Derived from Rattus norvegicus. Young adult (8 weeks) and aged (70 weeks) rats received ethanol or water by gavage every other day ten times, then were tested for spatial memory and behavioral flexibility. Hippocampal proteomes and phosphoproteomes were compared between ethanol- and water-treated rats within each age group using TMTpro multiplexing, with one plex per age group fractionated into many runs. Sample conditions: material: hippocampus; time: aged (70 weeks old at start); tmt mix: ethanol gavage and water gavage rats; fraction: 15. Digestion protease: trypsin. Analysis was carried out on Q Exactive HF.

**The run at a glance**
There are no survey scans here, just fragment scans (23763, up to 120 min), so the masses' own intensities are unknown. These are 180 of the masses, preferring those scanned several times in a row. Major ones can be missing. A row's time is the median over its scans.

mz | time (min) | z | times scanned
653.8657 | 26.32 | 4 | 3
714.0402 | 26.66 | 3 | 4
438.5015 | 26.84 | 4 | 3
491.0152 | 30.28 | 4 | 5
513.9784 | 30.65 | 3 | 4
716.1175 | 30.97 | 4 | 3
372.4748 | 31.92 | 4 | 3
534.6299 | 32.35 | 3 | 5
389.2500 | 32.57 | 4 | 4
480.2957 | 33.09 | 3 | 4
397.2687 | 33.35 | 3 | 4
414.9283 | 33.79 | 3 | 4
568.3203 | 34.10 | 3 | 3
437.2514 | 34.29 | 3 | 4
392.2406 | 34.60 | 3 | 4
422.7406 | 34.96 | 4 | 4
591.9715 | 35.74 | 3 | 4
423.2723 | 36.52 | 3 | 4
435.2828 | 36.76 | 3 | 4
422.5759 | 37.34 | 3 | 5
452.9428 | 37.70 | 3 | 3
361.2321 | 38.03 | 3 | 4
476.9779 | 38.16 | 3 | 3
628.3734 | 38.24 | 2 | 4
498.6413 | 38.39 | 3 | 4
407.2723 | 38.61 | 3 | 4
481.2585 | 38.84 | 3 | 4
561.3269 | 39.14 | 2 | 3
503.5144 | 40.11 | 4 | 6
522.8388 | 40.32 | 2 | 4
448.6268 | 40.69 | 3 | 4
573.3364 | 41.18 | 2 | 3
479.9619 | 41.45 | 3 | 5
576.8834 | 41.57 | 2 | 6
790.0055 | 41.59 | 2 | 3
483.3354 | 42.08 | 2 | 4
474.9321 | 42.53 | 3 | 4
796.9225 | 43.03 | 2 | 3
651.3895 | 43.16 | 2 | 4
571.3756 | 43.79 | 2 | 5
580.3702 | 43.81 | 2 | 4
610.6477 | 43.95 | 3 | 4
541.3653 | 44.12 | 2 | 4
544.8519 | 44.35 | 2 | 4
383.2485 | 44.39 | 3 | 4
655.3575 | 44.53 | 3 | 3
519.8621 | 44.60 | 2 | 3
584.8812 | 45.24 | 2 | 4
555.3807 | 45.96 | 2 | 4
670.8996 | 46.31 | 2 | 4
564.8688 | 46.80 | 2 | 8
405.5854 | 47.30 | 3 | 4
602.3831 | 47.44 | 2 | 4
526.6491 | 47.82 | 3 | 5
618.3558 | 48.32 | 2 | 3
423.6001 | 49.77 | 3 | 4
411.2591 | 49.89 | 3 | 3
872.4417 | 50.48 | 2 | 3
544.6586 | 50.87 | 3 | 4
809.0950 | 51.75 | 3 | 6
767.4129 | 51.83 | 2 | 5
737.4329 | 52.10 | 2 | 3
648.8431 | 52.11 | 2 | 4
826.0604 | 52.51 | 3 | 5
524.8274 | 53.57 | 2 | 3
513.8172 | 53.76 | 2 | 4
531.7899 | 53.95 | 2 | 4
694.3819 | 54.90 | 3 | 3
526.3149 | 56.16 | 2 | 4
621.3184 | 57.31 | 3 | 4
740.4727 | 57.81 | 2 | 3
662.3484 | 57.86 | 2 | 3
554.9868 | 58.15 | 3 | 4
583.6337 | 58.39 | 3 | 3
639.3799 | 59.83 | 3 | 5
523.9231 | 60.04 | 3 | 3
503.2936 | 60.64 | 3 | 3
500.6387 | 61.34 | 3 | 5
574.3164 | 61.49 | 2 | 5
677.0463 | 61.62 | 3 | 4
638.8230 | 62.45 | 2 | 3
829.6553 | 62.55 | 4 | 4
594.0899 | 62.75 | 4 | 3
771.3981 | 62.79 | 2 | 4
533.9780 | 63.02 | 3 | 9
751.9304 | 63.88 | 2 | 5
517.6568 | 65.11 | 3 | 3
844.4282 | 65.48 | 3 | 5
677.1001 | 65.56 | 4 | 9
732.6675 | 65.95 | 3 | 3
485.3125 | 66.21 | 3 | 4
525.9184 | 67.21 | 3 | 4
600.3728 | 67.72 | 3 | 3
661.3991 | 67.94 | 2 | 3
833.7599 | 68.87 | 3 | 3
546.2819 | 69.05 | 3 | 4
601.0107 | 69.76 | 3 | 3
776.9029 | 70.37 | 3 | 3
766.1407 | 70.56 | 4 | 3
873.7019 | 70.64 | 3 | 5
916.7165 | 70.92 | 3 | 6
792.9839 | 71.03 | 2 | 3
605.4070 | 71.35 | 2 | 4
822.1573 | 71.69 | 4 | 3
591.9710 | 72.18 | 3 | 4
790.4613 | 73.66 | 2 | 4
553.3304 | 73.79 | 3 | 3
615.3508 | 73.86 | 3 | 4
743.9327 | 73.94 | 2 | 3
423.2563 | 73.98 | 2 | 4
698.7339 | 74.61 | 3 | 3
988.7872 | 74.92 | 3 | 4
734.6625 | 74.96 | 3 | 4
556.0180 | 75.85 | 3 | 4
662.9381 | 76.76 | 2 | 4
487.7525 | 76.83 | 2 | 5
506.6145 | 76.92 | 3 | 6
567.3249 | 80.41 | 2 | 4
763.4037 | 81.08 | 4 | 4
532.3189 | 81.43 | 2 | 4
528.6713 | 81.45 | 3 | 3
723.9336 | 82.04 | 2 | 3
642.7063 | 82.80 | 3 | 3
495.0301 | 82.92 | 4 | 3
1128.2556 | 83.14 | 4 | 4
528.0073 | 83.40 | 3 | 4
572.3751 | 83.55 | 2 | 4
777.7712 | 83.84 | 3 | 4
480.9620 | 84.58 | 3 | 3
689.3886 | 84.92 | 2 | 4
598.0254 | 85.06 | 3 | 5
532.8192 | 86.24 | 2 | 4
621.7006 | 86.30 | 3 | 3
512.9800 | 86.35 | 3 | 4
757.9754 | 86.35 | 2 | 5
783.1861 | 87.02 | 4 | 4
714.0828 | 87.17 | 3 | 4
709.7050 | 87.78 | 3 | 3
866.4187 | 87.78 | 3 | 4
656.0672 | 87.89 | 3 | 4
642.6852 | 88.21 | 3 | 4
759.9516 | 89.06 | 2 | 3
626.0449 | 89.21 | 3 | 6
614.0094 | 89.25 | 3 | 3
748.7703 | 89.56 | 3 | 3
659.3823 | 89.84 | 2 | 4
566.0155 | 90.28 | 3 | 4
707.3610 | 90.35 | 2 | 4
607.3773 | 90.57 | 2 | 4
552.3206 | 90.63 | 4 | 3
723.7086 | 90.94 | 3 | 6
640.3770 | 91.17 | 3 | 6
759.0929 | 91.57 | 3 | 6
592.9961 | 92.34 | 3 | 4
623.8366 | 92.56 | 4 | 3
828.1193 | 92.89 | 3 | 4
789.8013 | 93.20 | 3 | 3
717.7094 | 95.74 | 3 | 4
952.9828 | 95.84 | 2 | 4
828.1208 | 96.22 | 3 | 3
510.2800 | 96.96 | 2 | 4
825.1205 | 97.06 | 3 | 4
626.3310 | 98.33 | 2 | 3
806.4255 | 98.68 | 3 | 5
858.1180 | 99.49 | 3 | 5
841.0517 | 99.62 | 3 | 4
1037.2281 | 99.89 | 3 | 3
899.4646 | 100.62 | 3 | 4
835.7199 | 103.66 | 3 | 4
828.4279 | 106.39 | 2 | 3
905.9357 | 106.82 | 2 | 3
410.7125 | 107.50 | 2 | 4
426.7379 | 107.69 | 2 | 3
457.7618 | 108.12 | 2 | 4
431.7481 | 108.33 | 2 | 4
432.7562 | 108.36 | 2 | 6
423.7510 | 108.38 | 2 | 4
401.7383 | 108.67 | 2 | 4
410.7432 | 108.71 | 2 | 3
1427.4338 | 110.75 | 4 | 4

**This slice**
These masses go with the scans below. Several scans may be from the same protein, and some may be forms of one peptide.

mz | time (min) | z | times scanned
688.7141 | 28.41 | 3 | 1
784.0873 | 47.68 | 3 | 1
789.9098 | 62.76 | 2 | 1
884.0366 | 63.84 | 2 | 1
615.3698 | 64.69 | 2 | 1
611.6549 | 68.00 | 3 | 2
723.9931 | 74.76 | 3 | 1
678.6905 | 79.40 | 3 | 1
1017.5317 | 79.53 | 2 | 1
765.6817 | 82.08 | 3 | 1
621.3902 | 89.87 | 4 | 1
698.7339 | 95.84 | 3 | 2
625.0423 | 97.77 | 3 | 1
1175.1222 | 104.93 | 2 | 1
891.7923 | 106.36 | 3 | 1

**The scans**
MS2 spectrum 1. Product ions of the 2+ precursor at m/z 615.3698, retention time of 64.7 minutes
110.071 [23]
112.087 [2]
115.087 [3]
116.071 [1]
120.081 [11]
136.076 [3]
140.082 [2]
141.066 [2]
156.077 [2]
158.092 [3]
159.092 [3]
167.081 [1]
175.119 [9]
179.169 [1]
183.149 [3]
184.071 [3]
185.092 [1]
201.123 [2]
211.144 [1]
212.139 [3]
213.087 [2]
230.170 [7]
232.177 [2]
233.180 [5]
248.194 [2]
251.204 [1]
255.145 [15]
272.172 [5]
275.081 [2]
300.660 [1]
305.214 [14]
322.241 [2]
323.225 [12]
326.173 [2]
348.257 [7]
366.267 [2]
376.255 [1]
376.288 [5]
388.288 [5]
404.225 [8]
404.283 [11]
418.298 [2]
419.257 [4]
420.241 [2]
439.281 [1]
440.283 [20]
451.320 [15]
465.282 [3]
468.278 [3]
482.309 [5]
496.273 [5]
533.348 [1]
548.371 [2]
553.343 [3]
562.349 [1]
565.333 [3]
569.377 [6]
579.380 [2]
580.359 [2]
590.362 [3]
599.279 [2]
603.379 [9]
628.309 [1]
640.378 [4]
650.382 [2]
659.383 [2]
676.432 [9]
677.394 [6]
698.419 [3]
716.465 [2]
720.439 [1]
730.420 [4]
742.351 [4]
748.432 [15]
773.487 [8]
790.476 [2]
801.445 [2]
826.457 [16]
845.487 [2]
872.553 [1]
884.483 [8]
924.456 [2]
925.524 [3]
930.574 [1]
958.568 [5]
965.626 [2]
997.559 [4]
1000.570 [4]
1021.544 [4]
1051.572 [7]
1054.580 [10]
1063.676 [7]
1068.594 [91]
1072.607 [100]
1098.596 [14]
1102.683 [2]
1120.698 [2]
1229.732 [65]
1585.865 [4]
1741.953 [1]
Proposed sequence: (tmtpro)-VWSAPLPR
Assignment confidence: secure, 99%
What each peak is: 1229.732 p; 826.457 y7; 748.432 b4; 255.145 y2-NH3; 305.214 intact tag; 404.283 b1; 175.119 y1; 677.394 b3; 482.309 y4; 272.172 y2; 958.568 b6; 376.288 a1; 730.420 b4-H2O; 640.378 y6; 158.092 y1-NH3; 159.092 W immonium; 590.362 b2; 465.282 y4-NH3; 553.343 y5; 112.087 R-NH3 immonium; 659.383 b3-H2O; 845.487 b5; 720.439 a4; 930.574 a6

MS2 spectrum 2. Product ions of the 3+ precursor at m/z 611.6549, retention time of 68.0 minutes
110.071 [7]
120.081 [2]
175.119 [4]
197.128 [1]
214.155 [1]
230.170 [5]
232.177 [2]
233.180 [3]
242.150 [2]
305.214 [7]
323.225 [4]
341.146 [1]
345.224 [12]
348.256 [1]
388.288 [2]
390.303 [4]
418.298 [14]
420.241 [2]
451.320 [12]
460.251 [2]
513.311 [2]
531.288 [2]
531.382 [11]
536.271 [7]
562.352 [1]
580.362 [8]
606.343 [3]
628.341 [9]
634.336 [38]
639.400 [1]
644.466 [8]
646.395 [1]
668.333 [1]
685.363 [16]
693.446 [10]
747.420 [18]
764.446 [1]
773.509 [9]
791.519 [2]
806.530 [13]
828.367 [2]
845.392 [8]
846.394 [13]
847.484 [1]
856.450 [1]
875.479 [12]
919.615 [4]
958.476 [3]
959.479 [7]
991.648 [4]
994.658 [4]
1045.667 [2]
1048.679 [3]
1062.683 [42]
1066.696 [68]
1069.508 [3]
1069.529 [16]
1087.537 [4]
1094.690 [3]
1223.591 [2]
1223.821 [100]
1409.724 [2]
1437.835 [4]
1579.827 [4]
Proposed sequence: (tmtpro)-DDVIQIC(cam)GPADGIR
Assignment confidence: secure, 99%
What each peak is: 634.336 b3; 747.420 b4; 685.363 y7; 875.479 b5; 345.224 y3; 628.341 y6; 845.392 y8; 305.214 intact tag; 175.119 y1; 606.343 a3; 958.476 y9; 1069.508 y10-NH3; 828.367 y8-NH3; 531.288 y5; 420.241 b1; 460.251 y4; 847.484 a5; 341.146 int(GPAD); 668.333 y7-NH3

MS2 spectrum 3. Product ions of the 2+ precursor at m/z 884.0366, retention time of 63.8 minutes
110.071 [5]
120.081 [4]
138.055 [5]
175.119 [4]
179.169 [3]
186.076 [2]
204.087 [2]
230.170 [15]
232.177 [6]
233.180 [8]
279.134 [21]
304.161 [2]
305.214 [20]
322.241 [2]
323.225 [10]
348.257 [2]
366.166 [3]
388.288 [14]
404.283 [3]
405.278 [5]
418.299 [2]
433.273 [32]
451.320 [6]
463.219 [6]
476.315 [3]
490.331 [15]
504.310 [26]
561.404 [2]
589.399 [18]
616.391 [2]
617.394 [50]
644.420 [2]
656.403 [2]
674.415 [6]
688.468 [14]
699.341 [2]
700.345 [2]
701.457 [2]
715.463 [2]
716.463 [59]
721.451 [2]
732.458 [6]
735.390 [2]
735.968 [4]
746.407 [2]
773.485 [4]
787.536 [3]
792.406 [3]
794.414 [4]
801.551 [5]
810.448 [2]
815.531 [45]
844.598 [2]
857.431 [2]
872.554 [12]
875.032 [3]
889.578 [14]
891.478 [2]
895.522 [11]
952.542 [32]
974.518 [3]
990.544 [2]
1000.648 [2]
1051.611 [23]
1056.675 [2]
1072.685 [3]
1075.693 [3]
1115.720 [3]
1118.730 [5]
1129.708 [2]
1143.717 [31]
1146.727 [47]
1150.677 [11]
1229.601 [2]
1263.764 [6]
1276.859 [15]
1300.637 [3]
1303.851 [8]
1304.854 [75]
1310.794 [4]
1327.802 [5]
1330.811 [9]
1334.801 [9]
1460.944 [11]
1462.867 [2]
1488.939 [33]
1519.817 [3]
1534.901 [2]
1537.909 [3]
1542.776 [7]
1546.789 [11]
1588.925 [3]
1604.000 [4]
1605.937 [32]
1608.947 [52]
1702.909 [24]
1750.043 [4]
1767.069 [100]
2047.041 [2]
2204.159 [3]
Proposed sequence: (tmtpro)-QALVVGK(tmtpro)PSPY
Assignment confidence: secure, 99%
What each peak is: 1767.069 p; 1304.854 b7; 716.463 b4; 617.394 b3; 815.531 b5; 1488.939 b9; 952.542 y6; 433.273 b1; 504.310 b2; 1051.611 y7; 279.134 y2; 305.214 intact tag; 589.399 a3; 490.331 int(GK(tmtpro)); 1276.859 a7; 688.468 a4; 872.554 b6; 1150.677 y8; 895.522 y5; 1460.944 a9; 1334.801 y10; 463.219 y4; 674.415 int(GK(tmtpro)PS); 1263.764 y9; 405.278 a1; 735.968 b9-H2O^2+; 476.315 a2; 875.032 p-H2O^2+; 787.536 a5; 366.166 y3; 701.457 b8^2+; 644.420 b7-NH3^2+

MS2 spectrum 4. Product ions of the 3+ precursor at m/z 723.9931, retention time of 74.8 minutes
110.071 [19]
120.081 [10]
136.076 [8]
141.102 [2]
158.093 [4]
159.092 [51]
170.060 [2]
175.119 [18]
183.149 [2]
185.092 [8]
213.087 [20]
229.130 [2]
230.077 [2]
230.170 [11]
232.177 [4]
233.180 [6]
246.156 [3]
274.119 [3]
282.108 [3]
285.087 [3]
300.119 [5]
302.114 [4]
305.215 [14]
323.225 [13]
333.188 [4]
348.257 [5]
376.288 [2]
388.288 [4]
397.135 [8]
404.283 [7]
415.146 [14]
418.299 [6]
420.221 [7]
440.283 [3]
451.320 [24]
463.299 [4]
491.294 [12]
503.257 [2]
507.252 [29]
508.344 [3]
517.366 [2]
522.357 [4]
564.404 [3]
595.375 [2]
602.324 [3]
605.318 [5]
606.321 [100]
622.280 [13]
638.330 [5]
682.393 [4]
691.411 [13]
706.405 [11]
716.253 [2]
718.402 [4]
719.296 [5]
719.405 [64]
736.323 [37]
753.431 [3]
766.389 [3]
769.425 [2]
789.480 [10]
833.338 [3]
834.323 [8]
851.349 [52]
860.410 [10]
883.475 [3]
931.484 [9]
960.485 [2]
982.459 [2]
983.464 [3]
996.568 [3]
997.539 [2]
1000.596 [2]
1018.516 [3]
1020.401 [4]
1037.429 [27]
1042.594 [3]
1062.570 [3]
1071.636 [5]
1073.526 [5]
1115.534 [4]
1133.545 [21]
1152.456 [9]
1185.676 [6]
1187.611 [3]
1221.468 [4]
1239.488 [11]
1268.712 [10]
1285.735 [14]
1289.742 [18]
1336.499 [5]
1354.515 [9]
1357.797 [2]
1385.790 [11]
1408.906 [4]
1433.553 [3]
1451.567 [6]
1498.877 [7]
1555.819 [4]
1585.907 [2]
Proposed sequence: (tmtpro)-WDLPDSDWDNDSSSAR
Assignment confidence: secure, 99%
What each peak is: 606.321 b2; 719.405 b3; 851.349 y8; 159.092 W immonium; 736.323 y7; 507.252 y5; 1037.429 y9; 1133.545 b7; 213.087 int(PD); 175.119 y1; 305.215 intact tag; 415.146 int(PDSD); 622.280 y6; 691.411 a3; 491.294 b1; 1239.488 y11; 931.484 b5; 1152.456 y10; 1354.515 y12; 834.323 y8-NH3; 185.092 int(PD-CO); 420.221 y4; 1451.567 y13; 719.296 y7-NH3; 300.119 int(PDS); 1336.499 y12-H2O; 1020.401 y9-NH3; 1221.468 y11-H2O; 333.188 y3; 158.093 y1-NH3; 463.299 a1; 1115.534 b7-H2O; 302.114 int(DW); 833.338 y8-H2O; 1433.553 y13-H2O; 274.119 int(DW-CO); 1018.516 b6; 246.156 y2; 282.108 int(PDS-H2O); 229.130 y2-NH3; 716.253 int(PDSDWD); 230.077 int(DN)

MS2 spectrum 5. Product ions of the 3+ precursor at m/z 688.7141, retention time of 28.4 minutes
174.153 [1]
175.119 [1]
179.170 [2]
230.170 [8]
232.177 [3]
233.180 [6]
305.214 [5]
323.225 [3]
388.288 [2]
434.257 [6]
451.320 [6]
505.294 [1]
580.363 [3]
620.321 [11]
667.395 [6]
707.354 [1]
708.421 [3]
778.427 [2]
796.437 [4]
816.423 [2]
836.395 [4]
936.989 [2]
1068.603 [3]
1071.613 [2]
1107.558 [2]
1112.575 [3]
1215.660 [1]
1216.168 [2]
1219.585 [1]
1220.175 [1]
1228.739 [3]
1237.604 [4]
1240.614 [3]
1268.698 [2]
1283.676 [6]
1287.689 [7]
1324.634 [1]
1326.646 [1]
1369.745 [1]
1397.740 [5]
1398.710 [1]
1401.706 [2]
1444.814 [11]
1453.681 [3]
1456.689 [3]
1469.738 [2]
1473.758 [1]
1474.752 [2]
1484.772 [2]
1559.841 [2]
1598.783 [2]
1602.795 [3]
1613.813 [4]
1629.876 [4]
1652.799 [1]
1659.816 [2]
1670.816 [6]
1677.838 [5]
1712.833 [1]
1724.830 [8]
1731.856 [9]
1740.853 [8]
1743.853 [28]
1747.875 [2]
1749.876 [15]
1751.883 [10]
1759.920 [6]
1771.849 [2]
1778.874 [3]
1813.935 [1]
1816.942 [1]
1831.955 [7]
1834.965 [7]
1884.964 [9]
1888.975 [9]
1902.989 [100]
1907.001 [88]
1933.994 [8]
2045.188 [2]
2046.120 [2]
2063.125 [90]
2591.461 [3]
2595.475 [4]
Proposed sequence: (tmtpro)-EADSEK(tmtpro)ESEK(tmtpro)
Assignment confidence: probable, 90%
What each peak is: 620.321 b3; 1444.814 y7; 667.395 y3; 451.320 y1; 434.257 b1; 1397.740 b7; 305.214 intact tag; 836.395 b5; 796.437 y4; 1613.813 b9; 1228.739 y5; 580.363 y2; 1268.698 b6; 1559.841 y8; 1484.772 b8; 778.427 y4-H2O; 505.294 b2; 707.354 b4; 1369.745 a7

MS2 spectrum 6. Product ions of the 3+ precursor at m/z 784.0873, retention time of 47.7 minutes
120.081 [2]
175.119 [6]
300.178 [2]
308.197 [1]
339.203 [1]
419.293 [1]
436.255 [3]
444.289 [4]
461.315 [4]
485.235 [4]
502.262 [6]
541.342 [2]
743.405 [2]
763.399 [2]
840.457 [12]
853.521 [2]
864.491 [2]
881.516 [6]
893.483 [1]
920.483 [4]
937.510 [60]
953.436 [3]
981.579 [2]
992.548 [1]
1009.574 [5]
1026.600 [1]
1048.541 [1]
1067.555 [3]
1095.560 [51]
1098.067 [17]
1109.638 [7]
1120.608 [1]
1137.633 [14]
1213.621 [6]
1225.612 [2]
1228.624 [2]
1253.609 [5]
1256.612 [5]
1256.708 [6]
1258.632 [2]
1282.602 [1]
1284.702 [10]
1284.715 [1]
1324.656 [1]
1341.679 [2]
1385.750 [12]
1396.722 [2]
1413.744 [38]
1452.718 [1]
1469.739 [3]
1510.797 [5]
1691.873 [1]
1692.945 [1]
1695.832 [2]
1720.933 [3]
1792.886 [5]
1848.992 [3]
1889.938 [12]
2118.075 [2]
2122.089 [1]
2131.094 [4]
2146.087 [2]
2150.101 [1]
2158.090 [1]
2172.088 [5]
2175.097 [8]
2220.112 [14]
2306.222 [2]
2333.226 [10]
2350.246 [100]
Proposed sequence: (tmtpro)-RPPPEQQFEPPLQPTER
Assignment confidence: secure, 99%
What each peak is: 2350.246 p; 937.510 y8; 1413.744 b9; 1137.633 b7; 840.457 y7; 1385.750 a9; 1889.938 y16; 1284.702 b8; 1109.638 a7; 1213.621 y10; 1256.708 a8; 881.516 b5; 175.119 y1; 502.262 y4; 1510.797 b10; 1009.574 b6; 1792.886 y15; 461.315 b1; 920.483 y8-NH3; 485.235 y4-NH3; 436.255 int(PPLQ); 1720.933 b12; 1848.992 b13; 1469.739 y12; 120.081 F immonium; 1341.679 y11; 541.342 b2-NH3; 1396.722 b9-NH3; 1695.832 y14; 981.579 a6; 864.491 b5-NH3; 853.521 a5; 743.405 y6; 1048.541 y9-H2O; 992.548 b6-NH3; 1120.608 b7-NH3; 339.203 int(PLQ); 1452.718 y12-NH3; 1692.945 a12; 308.197 int(PPL); 1324.656 y11-NH3

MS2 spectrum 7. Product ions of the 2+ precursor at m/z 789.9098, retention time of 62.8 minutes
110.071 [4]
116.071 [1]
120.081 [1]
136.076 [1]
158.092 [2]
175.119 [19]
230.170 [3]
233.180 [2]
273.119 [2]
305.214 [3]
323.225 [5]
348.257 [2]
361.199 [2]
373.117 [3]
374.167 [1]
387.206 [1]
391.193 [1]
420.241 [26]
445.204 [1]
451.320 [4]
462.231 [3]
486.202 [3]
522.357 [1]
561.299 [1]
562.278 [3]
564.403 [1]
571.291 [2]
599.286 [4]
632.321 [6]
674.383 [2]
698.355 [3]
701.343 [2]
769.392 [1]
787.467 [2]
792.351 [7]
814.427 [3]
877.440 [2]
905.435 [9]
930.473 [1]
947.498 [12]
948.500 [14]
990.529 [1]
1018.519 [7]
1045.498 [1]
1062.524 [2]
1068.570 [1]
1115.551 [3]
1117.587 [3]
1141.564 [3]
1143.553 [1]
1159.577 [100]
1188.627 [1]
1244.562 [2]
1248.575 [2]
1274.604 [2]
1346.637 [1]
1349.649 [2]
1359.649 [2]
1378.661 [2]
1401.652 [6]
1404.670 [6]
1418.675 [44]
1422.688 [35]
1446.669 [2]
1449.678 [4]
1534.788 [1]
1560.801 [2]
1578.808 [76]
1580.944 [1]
Proposed sequence: (tmtpro)-DPDC(cam)LLVATDR
Assignment confidence: secure, 99%
What each peak is: 1159.577 y10; 1578.808 p; 420.241 b1; 175.119 y1; 948.500 y8 13C; 947.498 y8; 905.435 b5; 1018.519 b6; 792.351 b4; 632.321 b3; 599.286 int(PDC(cam)LL); 486.202 int(PDC(cam)L); 1117.587 b7; 305.214 intact tag; 462.231 y4; 698.355 int(PDC(cam)LLV); 373.117 int(PDC(cam)); 1141.564 y10-H2O; 273.119 y2-NH3; 674.383 y6; 787.467 y7; 158.092 y1-NH3; 1062.524 y9; 571.291 y10-H2O^2+; 877.440 a5; 1045.498 y9-NH3; 374.167 y3-NH3; 930.473 y8-NH3; 990.529 a6; 445.204 y4-NH3; 561.299 y5; 1188.627 b8; 391.193 y3; 387.206 int(C(cam)LL)

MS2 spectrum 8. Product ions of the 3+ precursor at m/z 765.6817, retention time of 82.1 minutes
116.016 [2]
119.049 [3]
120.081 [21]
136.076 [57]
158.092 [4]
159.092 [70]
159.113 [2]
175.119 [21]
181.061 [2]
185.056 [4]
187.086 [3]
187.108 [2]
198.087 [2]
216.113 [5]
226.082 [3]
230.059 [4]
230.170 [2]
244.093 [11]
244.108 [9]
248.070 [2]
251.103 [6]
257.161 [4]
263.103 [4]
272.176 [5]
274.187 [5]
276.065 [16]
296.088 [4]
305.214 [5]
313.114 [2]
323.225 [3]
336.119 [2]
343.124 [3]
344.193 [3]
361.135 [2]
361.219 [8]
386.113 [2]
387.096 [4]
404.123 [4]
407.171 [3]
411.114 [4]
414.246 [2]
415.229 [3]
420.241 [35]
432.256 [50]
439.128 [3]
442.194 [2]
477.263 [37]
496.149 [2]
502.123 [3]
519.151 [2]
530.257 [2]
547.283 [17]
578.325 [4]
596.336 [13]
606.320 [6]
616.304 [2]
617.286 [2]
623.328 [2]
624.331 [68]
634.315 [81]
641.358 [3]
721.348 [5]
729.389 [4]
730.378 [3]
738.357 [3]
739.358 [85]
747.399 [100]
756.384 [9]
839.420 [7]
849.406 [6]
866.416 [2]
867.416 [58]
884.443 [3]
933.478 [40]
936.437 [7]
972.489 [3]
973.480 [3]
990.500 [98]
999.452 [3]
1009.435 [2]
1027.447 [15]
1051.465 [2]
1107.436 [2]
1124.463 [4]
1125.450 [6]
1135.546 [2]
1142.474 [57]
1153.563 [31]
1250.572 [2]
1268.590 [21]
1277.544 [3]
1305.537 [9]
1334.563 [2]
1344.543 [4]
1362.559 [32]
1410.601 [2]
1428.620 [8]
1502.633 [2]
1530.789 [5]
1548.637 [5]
Proposed sequence: unidentified

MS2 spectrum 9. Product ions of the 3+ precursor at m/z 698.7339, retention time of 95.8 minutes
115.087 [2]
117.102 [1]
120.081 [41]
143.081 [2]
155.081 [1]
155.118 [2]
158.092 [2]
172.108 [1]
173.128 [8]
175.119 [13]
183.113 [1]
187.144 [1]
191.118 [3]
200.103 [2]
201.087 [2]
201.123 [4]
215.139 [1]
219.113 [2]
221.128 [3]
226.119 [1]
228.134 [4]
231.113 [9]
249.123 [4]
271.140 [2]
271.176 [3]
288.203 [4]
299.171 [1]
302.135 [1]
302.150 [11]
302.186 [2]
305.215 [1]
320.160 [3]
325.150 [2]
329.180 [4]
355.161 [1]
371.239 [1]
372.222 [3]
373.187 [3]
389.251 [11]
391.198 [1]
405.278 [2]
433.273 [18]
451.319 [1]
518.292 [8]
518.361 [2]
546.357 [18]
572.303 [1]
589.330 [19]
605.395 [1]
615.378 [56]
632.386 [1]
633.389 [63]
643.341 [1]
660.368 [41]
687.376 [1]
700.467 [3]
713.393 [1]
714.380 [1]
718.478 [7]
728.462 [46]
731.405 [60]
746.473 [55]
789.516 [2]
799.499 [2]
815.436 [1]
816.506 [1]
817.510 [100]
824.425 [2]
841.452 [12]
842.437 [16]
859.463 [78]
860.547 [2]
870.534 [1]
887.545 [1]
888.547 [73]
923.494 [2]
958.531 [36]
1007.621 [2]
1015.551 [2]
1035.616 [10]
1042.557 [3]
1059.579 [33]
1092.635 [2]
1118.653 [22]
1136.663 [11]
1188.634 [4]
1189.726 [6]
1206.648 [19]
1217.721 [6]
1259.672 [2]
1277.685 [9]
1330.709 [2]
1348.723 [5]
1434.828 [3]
Proposed sequence: (tmtpro)-QISIAAFTVQAAAETLR
Assignment confidence: secure, 99%
What each peak is: 817.510 b5; 859.463 y8; 888.547 b6; 633.389 b3; 731.405 y7; 615.378 b3-H2O; 746.473 b4; 728.462 b4-H2O; 660.368 y6; 120.081 F immonium; 958.531 y9; 1059.579 y10; 1118.653 b8-H2O; 589.330 y5; 1206.648 y11; 433.273 b1; 546.357 b2; 842.437 y8-NH3; 175.119 y1; 841.452 y8-H2O; 1136.663 b8; 302.150 int(AFT-H2O); 389.251 y3; 1035.616 b7; 231.113 int(FT-H2O); 1277.685 y12; 518.292 y4; 173.128 int(IS-CO); 718.478 a4; 1217.721 b9-H2O; 1348.723 y13; 249.123 int(FT); 228.134 int(VQ); 201.123 int(IS); 1188.634 y11-H2O; 288.203 y2; 329.180 int(TVQ); 1042.557 y10-NH3; 372.222 y3-NH3; 191.118 int(AF-CO); 320.160 int(AFT); 1434.828 b11; 221.128 int(FT-CO); 271.176 y2-NH3; 1259.672 y12-H2O; 200.103 int(QA); 143.081 int(AA); 1330.709 y13-H2O; 1007.621 a7; 158.092 y1-NH3; 518.361 a2; 115.087 int(AA-CO); 201.087 int(AE); 860.547 a6; 219.113 int(AF); 789.516 a5; 799.499 b5-H2O; 271.140 int(QAA); 405.278 a1; 299.171 int(VQA); 302.135 int(AET); 183.113 int(IS-H2O); 572.303 y5-NH3; 215.139 int(TL); 605.395 a3; 713.393 y7-H2O; 305.215 intact tag; 187.144 int(TL-CO); 172.108 int(QA-CO); 870.534 b6-H2O; 714.380 y7-NH3; 643.341 y6-NH3; 371.239 y3-H2O; 391.198 int(AAFT)

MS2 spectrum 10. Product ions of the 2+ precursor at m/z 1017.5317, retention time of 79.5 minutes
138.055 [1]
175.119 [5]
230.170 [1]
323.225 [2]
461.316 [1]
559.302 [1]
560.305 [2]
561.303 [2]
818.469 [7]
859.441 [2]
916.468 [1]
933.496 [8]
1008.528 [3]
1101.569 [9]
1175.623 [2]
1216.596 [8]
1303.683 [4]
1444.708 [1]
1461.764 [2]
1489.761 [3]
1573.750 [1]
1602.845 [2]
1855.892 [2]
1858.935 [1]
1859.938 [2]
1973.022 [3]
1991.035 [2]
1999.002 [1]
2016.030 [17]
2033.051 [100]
Proposed sequence: (tmtpro)-RELDDLEQWIQER
Assignment confidence: secure, 99%
What each peak is: 1101.569 y8; 933.496 b5; 1216.596 y9; 818.469 b4; 175.119 y1; 1303.683 b8; 1489.761 b9; 1008.528 p-H2O^2+; 859.441 y6; 1461.764 a9; 1602.845 b10; 1175.623 b7; 1859.938 b12; 1573.750 y12; 1444.708 y11; 916.468 b5-NH3; 461.316 b1

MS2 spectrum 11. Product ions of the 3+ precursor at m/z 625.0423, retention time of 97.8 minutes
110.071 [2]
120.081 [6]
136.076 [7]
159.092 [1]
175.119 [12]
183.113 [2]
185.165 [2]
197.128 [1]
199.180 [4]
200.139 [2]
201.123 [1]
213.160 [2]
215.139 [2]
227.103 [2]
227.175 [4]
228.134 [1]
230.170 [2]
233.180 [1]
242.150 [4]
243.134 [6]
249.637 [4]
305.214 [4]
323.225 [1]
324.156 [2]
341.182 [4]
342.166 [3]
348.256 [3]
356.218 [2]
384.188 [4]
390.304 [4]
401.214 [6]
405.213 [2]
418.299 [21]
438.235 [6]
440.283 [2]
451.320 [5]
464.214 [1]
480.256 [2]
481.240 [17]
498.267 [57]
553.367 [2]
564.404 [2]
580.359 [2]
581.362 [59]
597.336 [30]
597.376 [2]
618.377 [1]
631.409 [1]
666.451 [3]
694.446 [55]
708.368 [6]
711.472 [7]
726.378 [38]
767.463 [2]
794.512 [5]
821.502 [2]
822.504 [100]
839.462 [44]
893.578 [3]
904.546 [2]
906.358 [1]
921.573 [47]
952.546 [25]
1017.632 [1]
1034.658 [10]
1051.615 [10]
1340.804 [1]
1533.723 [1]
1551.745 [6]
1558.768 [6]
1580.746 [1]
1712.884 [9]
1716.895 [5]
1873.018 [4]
Proposed sequence: (tmtpro)-IYLQVLLEVPPER
Assignment confidence: secure, 99%
What each peak is: 822.504 b4; 581.362 b2; 498.267 y4; 694.446 b3; 921.573 b5; 839.462 y7; 726.378 y6; 597.336 y5; 952.546 y8; 418.299 b1; 481.240 y4-NH3; 175.119 y1; 1034.658 b6; 1051.615 y9; 136.076 Y immonium; 243.134 int(LE); 401.214 y3; 708.368 y6-H2O; 794.512 a4; 199.180 int(LL-CO); 242.150 int(LQ); 384.188 y3-NH3; 390.304 a1; 249.637 y4^2+; 305.214 intact tag; 227.175 int(LL); 666.451 a3; 893.578 a5; 356.218 int(LLE); 215.139 int(LE-CO); 213.160 int(VL); 324.156 int(PPE); 553.367 a2; 185.165 int(VL-CO); 904.546 b5-NH3; 227.103 int(PE); 480.256 y4-H2O; 405.213 int(YLQ); 200.139 int(QV-CO); 197.128 int(VP); 1017.632 b6-NH3; 228.134 int(QV)

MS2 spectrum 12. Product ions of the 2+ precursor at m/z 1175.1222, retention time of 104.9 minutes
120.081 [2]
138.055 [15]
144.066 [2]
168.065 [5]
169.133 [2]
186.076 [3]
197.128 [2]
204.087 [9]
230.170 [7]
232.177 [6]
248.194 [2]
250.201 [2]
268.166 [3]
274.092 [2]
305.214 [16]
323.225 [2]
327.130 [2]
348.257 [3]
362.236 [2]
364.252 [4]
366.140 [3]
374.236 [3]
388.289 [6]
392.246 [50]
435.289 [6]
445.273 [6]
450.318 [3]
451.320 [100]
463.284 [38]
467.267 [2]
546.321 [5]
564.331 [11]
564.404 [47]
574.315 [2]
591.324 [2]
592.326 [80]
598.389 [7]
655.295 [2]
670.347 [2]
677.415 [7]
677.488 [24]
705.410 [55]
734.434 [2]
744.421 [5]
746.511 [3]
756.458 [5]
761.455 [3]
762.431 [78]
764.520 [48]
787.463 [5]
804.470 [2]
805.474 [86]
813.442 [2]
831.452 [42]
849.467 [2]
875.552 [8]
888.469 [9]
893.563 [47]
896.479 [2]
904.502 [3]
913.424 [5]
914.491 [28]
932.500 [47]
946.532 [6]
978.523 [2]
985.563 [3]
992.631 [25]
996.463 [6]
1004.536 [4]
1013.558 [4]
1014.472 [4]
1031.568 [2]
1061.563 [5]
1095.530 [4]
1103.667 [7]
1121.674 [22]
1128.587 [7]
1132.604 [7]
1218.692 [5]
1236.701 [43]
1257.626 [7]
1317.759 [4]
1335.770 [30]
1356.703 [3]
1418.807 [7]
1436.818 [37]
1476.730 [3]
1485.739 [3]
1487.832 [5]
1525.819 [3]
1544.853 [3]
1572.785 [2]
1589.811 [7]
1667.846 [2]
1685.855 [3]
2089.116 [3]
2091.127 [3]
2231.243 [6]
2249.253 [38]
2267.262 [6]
Proposed sequence: (tmtpro)-SAELGC(triox)TVDEVESLIK(tmtpro)
Assignment confidence: probable, 90%
What each peak is: 451.320 y1; 592.326 b3; 762.431 b5; 705.410 b4; 392.246 b1; 764.520 y4; 893.563 y5; 564.404 y2; 1236.701 y8; 463.284 b2; 1436.818 y10; 1335.770 y9; 992.631 y6; 677.488 y3; 1121.674 y7; 305.214 intact tag; 564.331 a3; 875.552 y5-H2O; 1418.807 y10-H2O; 677.415 a4; 1103.667 y7-H2O; 435.289 a2; 445.273 b2-H2O; 996.463 b7-H2O; 744.421 b5-H2O; 1218.692 y8-H2O; 913.424 b6; 364.252 a1; 1095.530 b8-H2O; 1317.759 y9-H2O; 1014.472 b7; 746.511 y4-H2O; 574.315 b3-H2O; 734.434 a5

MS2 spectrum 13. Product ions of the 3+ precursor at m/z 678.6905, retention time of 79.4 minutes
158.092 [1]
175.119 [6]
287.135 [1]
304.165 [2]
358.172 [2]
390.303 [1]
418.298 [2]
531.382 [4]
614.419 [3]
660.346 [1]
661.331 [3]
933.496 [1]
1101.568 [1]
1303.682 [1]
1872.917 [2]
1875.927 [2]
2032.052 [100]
The same neutral mass as scan 10, in a different charge state and at about the same time. The peaks in common include scan 10's b5, b8, y1 and y8.
Proposed sequence: (tmtpro)-RELDDLEQWIQER
Assignment confidence: probable, 90%
What each peak is: 175.119 y1; 304.165 y2; 933.496 b5; 1101.568 y8; 287.135 y2-NH3; 158.092 y1-NH3; 1303.682 b8

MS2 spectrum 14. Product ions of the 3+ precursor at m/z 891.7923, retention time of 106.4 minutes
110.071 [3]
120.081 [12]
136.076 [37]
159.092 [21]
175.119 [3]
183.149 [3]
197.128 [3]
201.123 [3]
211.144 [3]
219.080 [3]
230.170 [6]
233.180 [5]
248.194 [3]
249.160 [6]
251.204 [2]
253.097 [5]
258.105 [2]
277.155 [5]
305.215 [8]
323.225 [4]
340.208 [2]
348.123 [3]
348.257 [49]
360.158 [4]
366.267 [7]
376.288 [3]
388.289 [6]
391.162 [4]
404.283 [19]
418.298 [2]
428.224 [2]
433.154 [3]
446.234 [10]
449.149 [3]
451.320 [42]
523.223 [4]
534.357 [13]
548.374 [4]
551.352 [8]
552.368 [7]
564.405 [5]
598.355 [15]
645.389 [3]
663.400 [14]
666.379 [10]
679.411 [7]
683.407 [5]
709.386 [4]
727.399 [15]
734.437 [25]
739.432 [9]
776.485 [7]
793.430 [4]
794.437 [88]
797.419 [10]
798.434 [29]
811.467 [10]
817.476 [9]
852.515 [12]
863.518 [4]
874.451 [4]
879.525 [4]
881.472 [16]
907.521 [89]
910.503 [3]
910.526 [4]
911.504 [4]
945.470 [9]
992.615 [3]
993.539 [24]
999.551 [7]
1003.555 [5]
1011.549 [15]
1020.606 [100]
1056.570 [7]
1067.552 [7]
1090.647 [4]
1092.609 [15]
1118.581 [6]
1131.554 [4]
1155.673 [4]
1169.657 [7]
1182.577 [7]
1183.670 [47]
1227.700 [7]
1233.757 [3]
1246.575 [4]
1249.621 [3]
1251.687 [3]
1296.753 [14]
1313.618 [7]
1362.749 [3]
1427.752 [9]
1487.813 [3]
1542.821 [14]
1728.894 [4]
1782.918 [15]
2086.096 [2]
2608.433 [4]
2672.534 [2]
Proposed sequence: (tmtpro)-VFQDLLYLMDWM(ox)AEM(ox)K(tmtpro)
Assignment confidence: secure, 99%
What each peak is: 1020.606 b6; 907.521 b5; 794.437 b4; 1183.670 b7; 451.320 y1; 136.076 Y immonium; 798.434 y4; 734.437 y4-CH4SO; 159.092 W immonium; 404.283 b1; 881.472 y5-CH4SO; 598.355 y2; 727.399 y3; 663.400 y3-CH4SO; 1296.753 b8; 1542.821 b10; 534.357 y2-CH4SO; 120.081 F immonium; 945.470 y5; 551.352 b2; 305.215 intact tag; 679.411 b3; 1313.618 y8-CH4SO; 1067.552 y6-CH4SO; 1182.577 y7-CH4SO; 249.160 int(LY-CO); 277.155 int(LY); 391.162 int(FQD); 1246.575 y7; 1728.894 b11; 1155.673 a7; 709.386 y3-H2O; 523.223 int(YLMD); 360.158 int(LMD); 1131.554 y6; 879.525 a5; 449.149 int(DWM(ox)); 376.288 a1; 219.080 int(M(ox)A); 992.615 a6; 348.123 int(M(ox)AE); 433.154 int(MDW)

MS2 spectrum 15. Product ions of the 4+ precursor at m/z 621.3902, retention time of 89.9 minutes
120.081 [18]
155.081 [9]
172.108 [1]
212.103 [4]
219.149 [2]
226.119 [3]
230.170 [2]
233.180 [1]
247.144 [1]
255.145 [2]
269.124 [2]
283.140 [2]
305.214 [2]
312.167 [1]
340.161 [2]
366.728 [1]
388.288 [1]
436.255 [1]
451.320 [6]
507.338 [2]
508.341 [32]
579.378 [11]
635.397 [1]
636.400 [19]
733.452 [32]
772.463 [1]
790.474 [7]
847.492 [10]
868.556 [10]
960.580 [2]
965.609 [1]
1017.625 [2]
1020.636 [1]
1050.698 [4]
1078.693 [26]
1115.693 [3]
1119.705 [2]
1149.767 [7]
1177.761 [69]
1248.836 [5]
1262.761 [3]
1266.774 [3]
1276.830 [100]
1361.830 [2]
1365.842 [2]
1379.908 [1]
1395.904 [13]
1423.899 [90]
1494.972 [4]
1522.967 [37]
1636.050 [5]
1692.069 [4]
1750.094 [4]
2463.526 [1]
Proposed sequence: (tmtpro)-MK(tmtpro)PLVVFVLGGPGAGK(tmtpro)
Assignment confidence: secure, 99%
What each peak is: 1276.830 b6; 1423.899 b7; 1177.761 b5; 1522.967 b8; 733.452 y5; 508.341 y2; 1078.693 b4; 636.400 y4; 120.081 F immonium; 1395.904 a7; 579.378 y3; 868.556 b2; 847.492 y7; 155.081 int(GP); 1149.767 a5; 790.474 y6; 451.320 y1; 1636.050 b9; 1248.836 a6; 1050.698 a4; 1494.972 a8; 1750.094 b11; 212.103 int(GGP); 226.119 int(PGA); 960.580 y8; 305.214 intact tag; 283.140 int(GPGA); 269.124 int(GGPG); 219.149 int(VF-CO); 247.144 int(VF); 436.255 b1; 965.609 b3

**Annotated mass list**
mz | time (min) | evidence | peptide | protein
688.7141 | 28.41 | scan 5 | (tmtpro)-EADSEK(tmtpro)ESEK(tmtpro) | Smarcc2
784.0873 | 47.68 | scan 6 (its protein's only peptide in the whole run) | (tmtpro)-RPPPEQQFEPPLQPTER | Ado (rests on one peptide)
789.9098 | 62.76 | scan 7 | (tmtpro)-DPDC(cam)LLVATDR | Pdxp
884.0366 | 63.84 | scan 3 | (tmtpro)-QALVVGK(tmtpro)PSPY | Pdxp
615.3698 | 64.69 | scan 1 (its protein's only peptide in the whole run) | (tmtpro)-VWSAPLPR | Csmd3 (rests on one peptide)
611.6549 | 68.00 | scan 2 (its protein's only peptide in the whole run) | (tmtpro)-DDVIQIC(cam)GPADGIR | Tfcp2 (rests on one peptide)
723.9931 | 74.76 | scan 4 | (tmtpro)-WDLPDSDWDNDSSSAR | Sptbn2
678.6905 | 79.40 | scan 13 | (tmtpro)-RELDDLEQWIQER | Sptbn2
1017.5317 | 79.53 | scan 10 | (tmtpro)-RELDDLEQWIQER | Sptbn2
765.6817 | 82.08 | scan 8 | no label | -
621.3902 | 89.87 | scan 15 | (tmtpro)-MK(tmtpro)PLVVFVLGGPGAGK(tmtpro) | Cmpk1
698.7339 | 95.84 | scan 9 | (tmtpro)-QISIAAFTVQAAAETLR | Folh1
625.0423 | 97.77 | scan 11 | (tmtpro)-IYLQVLLEVPPER | Scn2b
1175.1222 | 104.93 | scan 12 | (tmtpro)-SAELGC(triox)TVDEVESLIK(tmtpro) | Sptbn2
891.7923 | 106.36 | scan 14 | (tmtpro)-VFQDLLYLMDWM(ox)AEM(ox)K(tmtpro) | Sptbn2

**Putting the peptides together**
- Scans 3 and 7: 2 peptides of Chronophin (Pdxp, Q8VD52). These scans cover residues 164-174 and 203-213 of its 309 residues.
- Scans 4, 10, 12, 13 and 14: 4 peptides of Spectrin beta chain, non-erythrocytic 2 (Sptbn2, Q9QWN8). These scans cover residues 26-41, 536-551, 1701-1713 and 2038-2053 of its 2388 residues.